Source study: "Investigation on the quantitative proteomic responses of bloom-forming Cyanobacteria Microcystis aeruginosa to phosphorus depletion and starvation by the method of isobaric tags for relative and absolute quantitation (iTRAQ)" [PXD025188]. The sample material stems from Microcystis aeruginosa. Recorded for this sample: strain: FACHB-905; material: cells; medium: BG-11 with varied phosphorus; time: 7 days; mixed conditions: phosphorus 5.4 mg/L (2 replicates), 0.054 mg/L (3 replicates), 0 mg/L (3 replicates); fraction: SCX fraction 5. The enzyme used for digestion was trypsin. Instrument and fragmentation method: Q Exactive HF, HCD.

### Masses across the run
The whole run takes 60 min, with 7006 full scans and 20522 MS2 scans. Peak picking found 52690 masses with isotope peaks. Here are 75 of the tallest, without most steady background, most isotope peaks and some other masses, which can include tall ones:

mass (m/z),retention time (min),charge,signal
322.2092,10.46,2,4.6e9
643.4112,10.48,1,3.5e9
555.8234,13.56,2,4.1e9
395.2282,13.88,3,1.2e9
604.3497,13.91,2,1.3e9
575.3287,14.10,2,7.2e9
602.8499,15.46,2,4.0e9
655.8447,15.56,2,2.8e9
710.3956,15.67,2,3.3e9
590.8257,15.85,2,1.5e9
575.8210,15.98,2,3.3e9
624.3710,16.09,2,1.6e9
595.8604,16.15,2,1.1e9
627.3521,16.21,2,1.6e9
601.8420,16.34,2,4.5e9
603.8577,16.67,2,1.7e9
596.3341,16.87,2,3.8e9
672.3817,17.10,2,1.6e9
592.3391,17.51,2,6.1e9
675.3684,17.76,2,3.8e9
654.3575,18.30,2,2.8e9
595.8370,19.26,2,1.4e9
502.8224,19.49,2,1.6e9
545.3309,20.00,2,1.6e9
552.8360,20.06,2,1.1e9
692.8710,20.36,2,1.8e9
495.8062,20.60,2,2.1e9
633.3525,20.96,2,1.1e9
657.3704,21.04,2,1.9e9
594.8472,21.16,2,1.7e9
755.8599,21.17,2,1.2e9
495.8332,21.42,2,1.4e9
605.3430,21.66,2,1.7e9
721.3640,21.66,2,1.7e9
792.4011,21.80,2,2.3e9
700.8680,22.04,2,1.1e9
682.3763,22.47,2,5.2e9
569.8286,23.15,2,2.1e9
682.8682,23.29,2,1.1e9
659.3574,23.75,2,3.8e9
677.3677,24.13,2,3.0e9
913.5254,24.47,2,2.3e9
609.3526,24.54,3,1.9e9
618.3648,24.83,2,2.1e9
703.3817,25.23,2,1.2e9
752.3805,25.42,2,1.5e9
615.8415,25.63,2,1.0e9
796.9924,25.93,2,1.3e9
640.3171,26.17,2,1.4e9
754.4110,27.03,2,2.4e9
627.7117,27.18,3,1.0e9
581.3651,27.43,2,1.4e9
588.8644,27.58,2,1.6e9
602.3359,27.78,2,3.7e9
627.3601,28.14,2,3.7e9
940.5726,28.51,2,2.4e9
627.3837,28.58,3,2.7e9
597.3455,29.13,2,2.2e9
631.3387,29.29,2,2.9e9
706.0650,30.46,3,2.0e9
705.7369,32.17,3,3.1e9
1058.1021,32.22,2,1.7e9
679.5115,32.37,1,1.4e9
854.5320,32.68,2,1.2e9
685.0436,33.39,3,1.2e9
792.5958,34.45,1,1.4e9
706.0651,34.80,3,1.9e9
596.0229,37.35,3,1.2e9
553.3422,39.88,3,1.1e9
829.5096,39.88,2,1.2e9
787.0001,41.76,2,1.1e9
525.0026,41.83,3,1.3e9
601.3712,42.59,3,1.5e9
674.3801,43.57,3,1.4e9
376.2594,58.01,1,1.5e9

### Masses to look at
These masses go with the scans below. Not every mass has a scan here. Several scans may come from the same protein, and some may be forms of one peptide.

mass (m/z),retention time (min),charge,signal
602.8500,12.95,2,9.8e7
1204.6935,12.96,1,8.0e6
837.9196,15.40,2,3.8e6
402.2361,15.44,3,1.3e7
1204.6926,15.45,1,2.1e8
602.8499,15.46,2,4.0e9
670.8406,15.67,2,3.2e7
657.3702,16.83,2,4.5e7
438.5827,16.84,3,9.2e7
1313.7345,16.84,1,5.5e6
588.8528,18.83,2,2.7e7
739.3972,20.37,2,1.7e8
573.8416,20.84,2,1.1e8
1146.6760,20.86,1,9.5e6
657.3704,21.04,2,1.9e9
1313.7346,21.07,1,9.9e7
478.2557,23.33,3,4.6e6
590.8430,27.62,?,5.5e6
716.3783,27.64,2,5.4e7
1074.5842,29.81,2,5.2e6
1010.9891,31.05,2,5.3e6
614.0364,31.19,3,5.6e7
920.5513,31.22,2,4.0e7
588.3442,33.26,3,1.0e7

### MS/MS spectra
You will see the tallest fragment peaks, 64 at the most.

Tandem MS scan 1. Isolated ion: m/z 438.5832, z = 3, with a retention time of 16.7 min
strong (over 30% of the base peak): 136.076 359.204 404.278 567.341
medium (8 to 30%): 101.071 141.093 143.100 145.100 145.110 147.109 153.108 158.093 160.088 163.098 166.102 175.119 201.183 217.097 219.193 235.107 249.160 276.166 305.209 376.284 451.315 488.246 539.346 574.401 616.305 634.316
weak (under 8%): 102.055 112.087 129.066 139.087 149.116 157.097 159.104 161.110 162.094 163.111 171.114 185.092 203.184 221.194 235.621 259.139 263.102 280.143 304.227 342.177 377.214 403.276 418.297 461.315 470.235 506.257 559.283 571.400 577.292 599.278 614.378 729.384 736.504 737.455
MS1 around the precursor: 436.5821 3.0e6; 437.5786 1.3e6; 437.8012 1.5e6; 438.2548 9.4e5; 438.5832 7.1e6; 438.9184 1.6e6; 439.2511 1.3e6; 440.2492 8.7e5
Ranked matches: {"(+304.21)-VYLGAETTR": "confident, 99%"}
Protein: Photosystem I iron-sulfur center (psaC, B0JJ37)
Peak labels:
internal GA-CO: 101.071
immonium E: 102.055
immonium R-NH3: 112.087
internal GA: 129.066
immonium Y: 136.076
y1-NH3: 158.093
internal LG: 171.114
y1: 175.119
y2-NH3: 259.139
y2: 276.166
y5-H2O 2+: 280.143
y3-H2O: 359.204
a1: 376.284
y3: 377.214
b1: 404.278
y4-H2O: 488.246
y4: 506.257
a2: 539.346
y5-H2O: 559.283
b2: 567.341
y5: 577.292
y6-H2O: 616.305
y6: 634.316
y7-H2O: 729.384
b4: 737.455

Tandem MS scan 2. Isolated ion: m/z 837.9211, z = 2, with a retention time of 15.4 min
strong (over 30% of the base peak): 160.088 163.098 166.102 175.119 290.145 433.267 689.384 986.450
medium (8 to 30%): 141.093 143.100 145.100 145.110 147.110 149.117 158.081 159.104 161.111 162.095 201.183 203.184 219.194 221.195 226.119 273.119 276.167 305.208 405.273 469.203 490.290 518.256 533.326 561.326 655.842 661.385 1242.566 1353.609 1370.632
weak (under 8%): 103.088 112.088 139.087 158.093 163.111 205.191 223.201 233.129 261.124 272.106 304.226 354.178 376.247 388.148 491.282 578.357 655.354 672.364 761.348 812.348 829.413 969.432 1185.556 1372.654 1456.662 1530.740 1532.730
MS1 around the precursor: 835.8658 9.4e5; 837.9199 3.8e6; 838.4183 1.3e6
Ranked matches: {"(+304.21)-QGAQPQQDLDDR": "confident, 99%"}
Protein: Putative HlyD family secretion protein (MAE_40900, B0JR43)
Peak labels:
immonium R-NH3: 112.088
y1-NH3: 158.093
y1: 175.119
internal QP: 226.119
y2-NH3: 273.119
y2: 290.145
internal QPQ: 354.178
y3-NH3: 388.148
a1: 405.273
b1: 433.267
internal PQQD: 469.203
b2: 490.290
y4: 518.256
a3: 533.326
b3: 561.326
b4-NH3: 672.364
b4: 689.384
y6: 761.348
parent-NH3 2+: 829.413
y8-NH3: 969.432
y8: 986.450
y10: 1185.556
y11: 1242.566

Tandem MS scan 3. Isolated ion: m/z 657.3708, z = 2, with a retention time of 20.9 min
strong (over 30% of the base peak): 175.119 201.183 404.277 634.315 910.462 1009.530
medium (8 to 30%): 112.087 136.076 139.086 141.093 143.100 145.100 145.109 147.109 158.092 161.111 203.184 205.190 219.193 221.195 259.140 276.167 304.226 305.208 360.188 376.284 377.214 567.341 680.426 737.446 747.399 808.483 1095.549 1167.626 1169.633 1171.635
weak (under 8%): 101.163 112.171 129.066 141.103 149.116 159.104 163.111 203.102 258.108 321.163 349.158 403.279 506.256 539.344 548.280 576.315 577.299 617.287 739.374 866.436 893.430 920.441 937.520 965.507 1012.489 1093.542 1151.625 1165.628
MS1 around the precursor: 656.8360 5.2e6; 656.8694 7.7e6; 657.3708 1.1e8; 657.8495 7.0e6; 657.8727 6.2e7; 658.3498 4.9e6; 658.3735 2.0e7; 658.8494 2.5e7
Same neutral mass as scan 1, at another charge, but 4 min later. Shared peaks include that scan's b2, b4, y1, y2, y3, y4, y5 and y6.
Ranked matches: {"(+304.21)-VYLGAETTR": "confident, 99%"}
Protein: Photosystem I iron-sulfur center (psaC, B0JJ37)
Peak labels:
immonium R-NH3: 112.087
internal GA: 129.066
immonium Y: 136.076
y1-NH3: 158.092
y1: 175.119
internal TT: 203.102
internal GAE: 258.108
y2-NH3: 259.140
y2: 276.167
y3-NH3: 360.188
a1: 376.284
y3: 377.214
b1: 404.277
y4: 506.256
a2: 539.344
b2: 567.341
y5: 577.299
y6-NH3: 617.287
y6: 634.315
b3: 680.426
b4: 737.446
y7: 747.399
b5: 808.483
y8-NH3: 893.430
y8: 910.462
b6: 937.520

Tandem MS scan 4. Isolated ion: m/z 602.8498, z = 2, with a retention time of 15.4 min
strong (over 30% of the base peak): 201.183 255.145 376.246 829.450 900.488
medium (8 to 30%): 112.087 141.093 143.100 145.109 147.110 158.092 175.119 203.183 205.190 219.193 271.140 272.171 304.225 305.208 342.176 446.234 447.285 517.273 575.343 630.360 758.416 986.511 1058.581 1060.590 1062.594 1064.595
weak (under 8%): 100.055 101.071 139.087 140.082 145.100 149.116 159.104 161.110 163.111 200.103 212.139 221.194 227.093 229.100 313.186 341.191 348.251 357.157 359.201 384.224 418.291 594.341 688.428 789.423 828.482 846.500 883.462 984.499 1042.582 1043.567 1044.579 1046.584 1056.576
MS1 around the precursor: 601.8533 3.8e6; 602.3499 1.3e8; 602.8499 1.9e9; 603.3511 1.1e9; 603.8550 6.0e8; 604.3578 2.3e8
Ranked matches: {"(+304.21)-AAQIASSPR": "confident, 99%"}
Protein: Photosystem I iron-sulfur center (psaC, B0JJ37)
Peak labels:
immonium Q: 101.071
immonium R-NH3: 112.087
y1-NH3: 158.092
y1: 175.119
internal AQ: 200.103
y2-NH3: 255.145
y2: 272.171
internal AQI: 313.186
y3-H2O: 341.191
y3-NH3: 342.176
a1: 348.251
y3: 359.201
b1: 376.246
internal AQIA: 384.224
y4: 446.234
b2: 447.285
y5: 517.273
b3: 575.343
parent-NH3 2+: 594.341
y6: 630.360
b4: 688.428
y7: 758.416
b6-H2O: 828.482
y8: 829.450
b6: 846.500

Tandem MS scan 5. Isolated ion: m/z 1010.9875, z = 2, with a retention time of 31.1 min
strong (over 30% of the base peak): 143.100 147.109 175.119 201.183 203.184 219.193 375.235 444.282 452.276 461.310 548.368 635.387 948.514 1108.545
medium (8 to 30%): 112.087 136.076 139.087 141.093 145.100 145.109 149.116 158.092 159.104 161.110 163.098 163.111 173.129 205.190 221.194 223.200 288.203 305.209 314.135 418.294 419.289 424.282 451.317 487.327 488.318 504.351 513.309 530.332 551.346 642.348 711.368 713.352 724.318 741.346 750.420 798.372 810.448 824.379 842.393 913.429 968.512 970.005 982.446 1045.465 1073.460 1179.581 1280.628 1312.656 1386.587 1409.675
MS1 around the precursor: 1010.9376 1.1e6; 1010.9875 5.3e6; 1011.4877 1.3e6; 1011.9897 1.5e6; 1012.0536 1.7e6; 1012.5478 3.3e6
Ranked matches: {"(+304.21)-RC(+47.98)ETAC(+57.02)PTDFLSIR": "fairly confident, 90%"}
Protein: Photosystem I iron-sulfur center (psaC, B0JJ37)
Peak labels:
immonium R-NH3: 112.087
y1-NH3: 158.092
y1: 175.119
y2: 288.203
internal PTD: 314.135
y3: 375.235
b1: 461.310
y4: 488.318
y5: 635.387
a3: 713.352
b3-NH3: 724.318
b3: 741.346
y6: 750.420
b4-H2O: 824.379
b4: 842.393
b5: 913.429
y8: 948.514
a6: 1045.465
b6: 1073.460
y9: 1108.545
y10: 1179.581
y11: 1280.628
b9: 1386.587
y12: 1409.675

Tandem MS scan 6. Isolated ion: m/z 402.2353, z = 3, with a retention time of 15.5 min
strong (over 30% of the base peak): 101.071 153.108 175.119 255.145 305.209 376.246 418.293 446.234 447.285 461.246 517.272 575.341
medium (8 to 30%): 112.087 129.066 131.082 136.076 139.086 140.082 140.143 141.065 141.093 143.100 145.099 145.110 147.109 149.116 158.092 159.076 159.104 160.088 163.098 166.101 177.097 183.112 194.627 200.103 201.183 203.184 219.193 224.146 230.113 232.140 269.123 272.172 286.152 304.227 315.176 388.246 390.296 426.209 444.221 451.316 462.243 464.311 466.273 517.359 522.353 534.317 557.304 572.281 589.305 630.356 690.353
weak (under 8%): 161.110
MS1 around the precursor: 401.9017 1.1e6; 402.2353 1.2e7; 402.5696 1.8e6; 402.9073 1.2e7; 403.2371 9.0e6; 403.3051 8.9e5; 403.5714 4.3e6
Same neutral mass as scan 4, in a different charge state and at about the same time. Shared peaks include scan 4's b1, b2, b3, y1, y2, y4, y5 and y6.
Ranked matches: {"(+304.21)-AAQIASSPR": "confident, 99%"}
Protein: Photosystem I iron-sulfur center (psaC, B0JJ37)
Peak labels:
immonium Q: 101.071
immonium R-NH3: 112.087
y1-NH3: 158.092
y1: 175.119
y2-NH3: 255.145
y2: 272.172
b1: 376.246
y4: 446.234
b2: 447.285
y5: 517.272
b3: 575.341
y6: 630.356

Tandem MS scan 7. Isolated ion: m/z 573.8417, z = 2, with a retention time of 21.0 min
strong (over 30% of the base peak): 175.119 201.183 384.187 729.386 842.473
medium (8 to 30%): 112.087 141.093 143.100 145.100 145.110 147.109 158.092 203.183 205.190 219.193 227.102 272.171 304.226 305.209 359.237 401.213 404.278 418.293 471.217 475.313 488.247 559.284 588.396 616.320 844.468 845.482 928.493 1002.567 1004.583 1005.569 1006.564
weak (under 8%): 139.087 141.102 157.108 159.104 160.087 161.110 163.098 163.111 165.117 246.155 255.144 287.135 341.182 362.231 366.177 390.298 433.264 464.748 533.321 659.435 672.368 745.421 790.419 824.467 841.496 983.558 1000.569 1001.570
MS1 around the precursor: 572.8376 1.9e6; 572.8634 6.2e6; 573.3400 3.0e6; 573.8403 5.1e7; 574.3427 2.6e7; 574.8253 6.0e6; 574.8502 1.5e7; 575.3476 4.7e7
Ranked matches: {"(+304.21)-IGLASPER": "confident, 99%"}
Protein: DNA-directed RNA polymerase subunit gamma (rpoC1, B0JSN9)
Peak labels:
immonium R-NH3: 112.087
y1-H2O: 157.108
y1-NH3: 158.092
y1: 175.119
y2-NH3: 287.135
whole tag: 305.209
y3-NH3: 384.187
a1: 390.298
y3: 401.213
b1: 418.293
y4-NH3: 471.217
b2: 475.313
y4: 488.247
y5: 559.284
b3: 588.396
b4: 659.435
y6: 672.368
y7: 729.386

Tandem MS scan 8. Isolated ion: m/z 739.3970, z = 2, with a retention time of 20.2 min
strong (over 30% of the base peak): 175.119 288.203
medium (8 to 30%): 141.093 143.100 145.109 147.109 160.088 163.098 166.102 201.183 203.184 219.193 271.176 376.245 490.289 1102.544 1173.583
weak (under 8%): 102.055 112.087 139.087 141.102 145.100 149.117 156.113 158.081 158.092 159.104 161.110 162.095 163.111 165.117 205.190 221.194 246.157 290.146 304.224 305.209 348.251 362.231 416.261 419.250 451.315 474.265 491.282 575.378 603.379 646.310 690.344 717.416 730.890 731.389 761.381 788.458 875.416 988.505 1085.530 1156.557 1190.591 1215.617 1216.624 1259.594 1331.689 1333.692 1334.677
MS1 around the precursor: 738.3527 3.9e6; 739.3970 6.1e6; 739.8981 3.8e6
Ranked matches: {"(+304.21)-ANLNASEADLR": "confident, 99%"}
Protein: Putative HlyD family secretion protein (MAE_40900, B0JR43)
Peak labels:
immonium E: 102.055
immonium R-NH3: 112.087
y1-NH3: 158.092
y1: 175.119
y2-NH3: 271.176
y2: 288.203
a1: 348.251
b1: 376.245
y4: 474.265
b2: 490.289
a3: 575.378
b3: 603.379
y6: 690.344
b4: 717.416
parent-NH3 2+: 730.890
parent-NH3 2+ isotope: 731.389
y7: 761.381
b5: 788.458
y8: 875.416
y9: 988.505
y10-NH3: 1085.530
y10: 1102.544
b9-NH3: 1173.583
b9: 1190.591

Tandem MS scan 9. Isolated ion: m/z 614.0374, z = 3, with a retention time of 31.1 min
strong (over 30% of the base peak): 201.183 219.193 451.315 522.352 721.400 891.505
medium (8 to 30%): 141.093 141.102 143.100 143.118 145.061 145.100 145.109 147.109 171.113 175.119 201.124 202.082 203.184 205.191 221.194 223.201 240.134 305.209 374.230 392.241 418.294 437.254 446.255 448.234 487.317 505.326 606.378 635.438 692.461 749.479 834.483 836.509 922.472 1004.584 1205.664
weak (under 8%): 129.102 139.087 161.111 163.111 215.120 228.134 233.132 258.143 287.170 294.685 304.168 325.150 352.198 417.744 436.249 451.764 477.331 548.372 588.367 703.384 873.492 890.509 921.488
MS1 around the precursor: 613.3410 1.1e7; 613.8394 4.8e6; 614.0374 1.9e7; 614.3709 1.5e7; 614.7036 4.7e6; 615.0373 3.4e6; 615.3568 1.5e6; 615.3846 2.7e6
Ranked matches: {"(+304.21)-SLTDLGLSGGLAK(+304.21)": "confident, 99%"}
Protein: NAD(P)H-quinone oxidoreductase subunit 1 (ndhA, B0JHQ5)
Peak labels:
internal LG-CO: 143.118
internal SG: 145.061
internal LG: 171.113
internal LS: 201.124
internal SGG: 202.082
internal GGL: 228.134
internal GLS-H2O: 240.134
internal GLS: 258.143
whole tag: 305.209
b1: 392.241
y1: 451.315
a2: 477.331
b2-H2O: 487.317
b2: 505.326
y2: 522.352
b3-H2O: 588.367
b3: 606.378
y3: 635.438
y4: 692.461
b4-H2O: 703.384
b4: 721.400
y5: 749.479
b5: 834.483
y6: 836.509
b6-H2O: 873.492
b6: 891.505
b7: 1004.584
b10: 1205.664

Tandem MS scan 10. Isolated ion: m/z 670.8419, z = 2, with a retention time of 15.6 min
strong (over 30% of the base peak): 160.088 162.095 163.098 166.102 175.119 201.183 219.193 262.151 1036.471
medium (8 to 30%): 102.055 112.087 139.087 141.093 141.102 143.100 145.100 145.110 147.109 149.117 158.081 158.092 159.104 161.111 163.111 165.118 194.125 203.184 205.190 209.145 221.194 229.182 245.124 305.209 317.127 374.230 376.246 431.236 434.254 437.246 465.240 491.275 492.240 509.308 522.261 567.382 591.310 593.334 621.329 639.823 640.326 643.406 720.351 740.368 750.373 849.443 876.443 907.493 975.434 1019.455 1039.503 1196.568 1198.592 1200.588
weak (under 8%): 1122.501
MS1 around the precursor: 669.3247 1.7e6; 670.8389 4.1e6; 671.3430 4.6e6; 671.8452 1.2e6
Ranked matches: {"(+304.21)-C(+57.02)GVEVTESR": "confident, 99%"}
Protein: DNA-directed RNA polymerase subunit gamma (rpoC1, B0JSN9)
Peak labels:
immonium E: 102.055
immonium R-NH3: 112.087
y1-NH3: 158.092
y1: 175.119
y2-NH3: 245.124
y2: 262.151
a1: 437.246
b1: 465.240
y4: 492.240
b2: 522.261
y5: 591.310
a3: 593.334
b3: 621.329
y6: 720.351
b4: 750.373
b5: 849.443
y8: 876.443

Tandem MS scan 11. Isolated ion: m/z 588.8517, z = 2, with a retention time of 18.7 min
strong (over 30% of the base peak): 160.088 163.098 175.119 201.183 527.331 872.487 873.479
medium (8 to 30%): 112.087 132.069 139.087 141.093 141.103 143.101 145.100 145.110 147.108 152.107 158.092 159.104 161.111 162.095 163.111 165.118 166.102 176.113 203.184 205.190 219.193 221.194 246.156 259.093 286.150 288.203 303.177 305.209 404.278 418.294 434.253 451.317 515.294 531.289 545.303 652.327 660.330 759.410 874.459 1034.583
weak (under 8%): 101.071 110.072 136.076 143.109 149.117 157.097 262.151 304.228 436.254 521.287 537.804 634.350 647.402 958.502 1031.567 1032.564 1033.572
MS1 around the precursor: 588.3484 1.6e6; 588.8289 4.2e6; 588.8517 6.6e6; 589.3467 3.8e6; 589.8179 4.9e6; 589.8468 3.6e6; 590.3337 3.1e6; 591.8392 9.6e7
Ranked matches: {"(+304.21)-ISAAVQQR": "confident, 98%"}
Protein: NAD(P)H-quinone oxidoreductase subunit 1 (ndhA, B0JHQ5)
Peak labels:
immonium Q: 101.071
immonium R-NH3: 112.087
y1-NH3: 158.092
y1: 175.119
y2-NH3: 286.150
y2: 303.177
whole tag: 305.209
b1: 418.294
b4: 647.402
y7: 759.410

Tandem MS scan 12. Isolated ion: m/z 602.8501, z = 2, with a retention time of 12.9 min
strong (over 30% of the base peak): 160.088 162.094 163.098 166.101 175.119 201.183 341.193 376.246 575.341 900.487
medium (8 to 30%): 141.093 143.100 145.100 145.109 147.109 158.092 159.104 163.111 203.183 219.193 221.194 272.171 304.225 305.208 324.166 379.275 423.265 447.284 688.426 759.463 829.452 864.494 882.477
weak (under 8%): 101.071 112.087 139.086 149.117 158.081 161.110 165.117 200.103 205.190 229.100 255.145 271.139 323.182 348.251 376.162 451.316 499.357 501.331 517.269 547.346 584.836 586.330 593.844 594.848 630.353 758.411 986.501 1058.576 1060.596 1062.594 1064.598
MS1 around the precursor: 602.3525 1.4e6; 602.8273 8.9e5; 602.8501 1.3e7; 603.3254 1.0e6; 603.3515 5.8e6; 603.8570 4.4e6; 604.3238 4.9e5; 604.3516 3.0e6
The same precursor as scan 4, but 3 min earlier. The peaks in common include scan 4's b3, b4, y1, y2, y5, y6, y7 and y8.
Ranked matches: {"(+304.21)-AAQIASSPR": "confident, 99%"}
Protein: Photosystem I iron-sulfur center (psaC, B0JJ37)
Peak labels:
immonium Q: 101.071
immonium R-NH3: 112.087
y1-NH3: 158.092
y1: 175.119
y2-NH3: 255.145
y2: 272.171
y3-H2O: 341.193
a1: 348.251
b1: 376.246
b2: 447.284
y5: 517.269
a3: 547.346
b3: 575.341
parent-H2O 2+: 593.844
y6: 630.353
b4: 688.426
y7: 758.411
b5: 759.463
y8: 829.452

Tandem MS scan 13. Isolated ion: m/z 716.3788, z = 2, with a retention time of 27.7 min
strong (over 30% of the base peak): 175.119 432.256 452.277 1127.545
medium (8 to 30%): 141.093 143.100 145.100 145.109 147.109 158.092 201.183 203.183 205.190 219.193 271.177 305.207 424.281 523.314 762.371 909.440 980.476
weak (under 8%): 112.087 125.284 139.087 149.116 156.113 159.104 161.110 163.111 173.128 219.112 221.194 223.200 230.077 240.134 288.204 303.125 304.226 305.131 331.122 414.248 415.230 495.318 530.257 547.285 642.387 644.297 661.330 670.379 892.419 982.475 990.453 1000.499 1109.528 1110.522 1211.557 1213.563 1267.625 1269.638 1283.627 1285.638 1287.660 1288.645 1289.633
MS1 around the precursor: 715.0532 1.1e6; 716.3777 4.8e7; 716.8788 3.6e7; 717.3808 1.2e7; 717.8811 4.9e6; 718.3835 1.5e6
Ranked matches: {"(+304.21)-FAFTNDGSLR": "confident, 99%"}
Protein: Putative HlyD family secretion protein (MAE_40900, B0JR43)
Peak labels:
immonium R-NH3: 112.087
y1-NH3: 158.092
y1: 175.119
internal AF: 219.112
internal ND: 230.077
y2-NH3: 271.177
y2: 288.204
internal TND: 331.122
y4-H2O: 414.248
y4-NH3: 415.230
a1: 424.281
y4: 432.256
b1: 452.277
a2: 495.318
b2: 523.314
y5-NH3: 530.257
y5: 547.285
a3: 642.387
y6-NH3: 644.297
y6: 661.330
b3: 670.379
y7: 762.371
y8-NH3: 892.419
y8: 909.440
y9: 980.476
b6-H2O: 982.475
b6: 1000.499
b8-NH3: 1127.545

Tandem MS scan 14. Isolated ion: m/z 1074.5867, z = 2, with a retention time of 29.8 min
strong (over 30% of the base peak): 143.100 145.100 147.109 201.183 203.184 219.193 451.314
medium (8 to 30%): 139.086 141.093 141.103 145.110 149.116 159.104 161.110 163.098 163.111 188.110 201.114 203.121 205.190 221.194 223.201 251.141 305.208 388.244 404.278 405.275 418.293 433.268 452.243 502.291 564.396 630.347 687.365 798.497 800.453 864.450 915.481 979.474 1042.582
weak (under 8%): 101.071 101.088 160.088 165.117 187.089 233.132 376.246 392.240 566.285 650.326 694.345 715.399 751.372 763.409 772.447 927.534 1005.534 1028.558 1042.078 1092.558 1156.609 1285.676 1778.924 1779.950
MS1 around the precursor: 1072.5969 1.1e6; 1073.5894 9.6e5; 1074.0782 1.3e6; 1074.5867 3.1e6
Ranked matches: {"(+304.21)-M(+15.99)NQGIDLQESFIK(+304.21) isolated at M+1": "confident, 99%"}
Protein: NAD(P)H-quinone oxidoreductase subunit 1 (ndhA, B0JHQ5)
Peak labels:
immonium Q: 101.071
whole tag: 305.208
y1: 451.314
b1: 452.243
b2-CH4SO: 502.291
y2: 564.396
b2: 566.285
b3-CH4SO: 630.347
b4-CH4SO: 687.365
b3: 694.345
b4: 751.372
y4: 798.497
b5-CH4SO: 800.453
b5: 864.450
b6-CH4SO: 915.481
y5: 927.534
b6: 979.474
b7-CH4SO: 1028.558
parent-CH4SO 2+: 1042.078
parent-CH4SO 2+ isotope: 1042.582
b7: 1092.558
b8-CH4SO: 1156.609

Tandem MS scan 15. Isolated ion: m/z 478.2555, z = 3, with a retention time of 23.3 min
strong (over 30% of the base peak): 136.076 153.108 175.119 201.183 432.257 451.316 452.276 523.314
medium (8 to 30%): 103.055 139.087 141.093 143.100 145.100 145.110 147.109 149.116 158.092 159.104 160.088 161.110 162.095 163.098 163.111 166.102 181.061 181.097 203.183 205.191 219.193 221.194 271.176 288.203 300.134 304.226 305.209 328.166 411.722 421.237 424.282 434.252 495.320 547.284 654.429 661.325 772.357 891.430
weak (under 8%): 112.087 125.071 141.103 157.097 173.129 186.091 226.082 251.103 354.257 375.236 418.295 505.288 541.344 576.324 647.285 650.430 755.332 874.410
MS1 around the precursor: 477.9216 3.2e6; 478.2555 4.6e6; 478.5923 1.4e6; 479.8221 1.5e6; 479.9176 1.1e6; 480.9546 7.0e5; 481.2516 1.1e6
Ranked matches: {"(+304.21)-FAFTNDGSLR isolated at M+1": "confident, 99%"}
Protein: Putative HlyD family secretion protein (MAE_40900, B0JR43)
Peak labels:
immonium R-NH3: 112.087
y1-NH3: 158.092
y1: 175.119
y2-NH3: 271.176
y2: 288.203
y3: 375.236
a1: 424.282
y4: 432.257
b1: 452.276
a2: 495.320
b2: 523.314
y5: 547.284
y6: 661.325
y8-H2O: 891.430

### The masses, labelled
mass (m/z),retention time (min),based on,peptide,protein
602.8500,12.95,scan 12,(+304.21)-AAQIASSPR,psaC
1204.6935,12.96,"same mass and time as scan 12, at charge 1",(+304.21)-AAQIASSPR,psaC
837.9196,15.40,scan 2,(+304.21)-QGAQPQQDLDDR,Putative HlyD family secretion protein (B0JR43)
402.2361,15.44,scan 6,(+304.21)-AAQIASSPR,psaC
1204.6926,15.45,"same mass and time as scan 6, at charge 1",(+304.21)-AAQIASSPR,psaC
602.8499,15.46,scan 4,(+304.21)-AAQIASSPR,psaC
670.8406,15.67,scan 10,(+304.21)-C(+57.02)GVEVTESR,rpoC1
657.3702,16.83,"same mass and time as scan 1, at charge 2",(+304.21)-VYLGAETTR,psaC
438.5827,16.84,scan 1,(+304.21)-VYLGAETTR,psaC
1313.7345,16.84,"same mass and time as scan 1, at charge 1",(+304.21)-VYLGAETTR,psaC
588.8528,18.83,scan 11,(+304.21)-ISAAVQQR,ndhA
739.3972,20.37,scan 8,(+304.21)-ANLNASEADLR,Putative HlyD family secretion protein (B0JR43)
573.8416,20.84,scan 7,(+304.21)-IGLASPER,rpoC1
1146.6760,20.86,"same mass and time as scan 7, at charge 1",(+304.21)-IGLASPER,rpoC1
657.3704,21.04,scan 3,(+304.21)-VYLGAETTR,psaC
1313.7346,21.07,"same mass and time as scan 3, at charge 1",(+304.21)-VYLGAETTR,psaC
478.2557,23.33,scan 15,(+304.21)-FAFTNDGSLR isolated at M+1,Putative HlyD family secretion protein (B0JR43)
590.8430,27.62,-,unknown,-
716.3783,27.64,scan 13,(+304.21)-FAFTNDGSLR,Putative HlyD family secretion protein (B0JR43)
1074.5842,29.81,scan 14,(+304.21)-M(+15.99)NQGIDLQESFIK(+304.21) isolated at M+1,ndhA
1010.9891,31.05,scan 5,(+304.21)-RC(+47.98)ETAC(+57.02)PTDFLSIR,psaC
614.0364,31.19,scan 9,(+304.21)-SLTDLGLSGGLAK(+304.21),ndhA
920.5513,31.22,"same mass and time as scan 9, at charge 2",(+304.21)-SLTDLGLSGGLAK(+304.21),ndhA
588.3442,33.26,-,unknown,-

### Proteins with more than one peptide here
- Scans 1, 3, 4, 5, 6 and 12: 3 peptides of Photosystem I iron-sulfur center (psaC, B0JJ37). These scans cover residues 36-44 and 53-75 of its 81 residues.
- Scans 2, 8, 13 and 15: 3 peptides of Putative HlyD family secretion protein (MAE_40900, B0JR43). These scans cover residues 117-127, 191-202 and 376-385 of its 485 residues.
- Scans 7 and 10: 2 peptides of DNA-directed RNA polymerase subunit gamma (rpoC1, B0JSN9). These scans cover residues 14-21 and 89-97 of its 626 residues.
- Scans 9, 11 and 14: 3 peptides of NAD(P)H-quinone oxidoreductase subunit 1 (ndhA, B0JHQ5). These scans cover residues 1-26 and 55-62 of its 372 residues.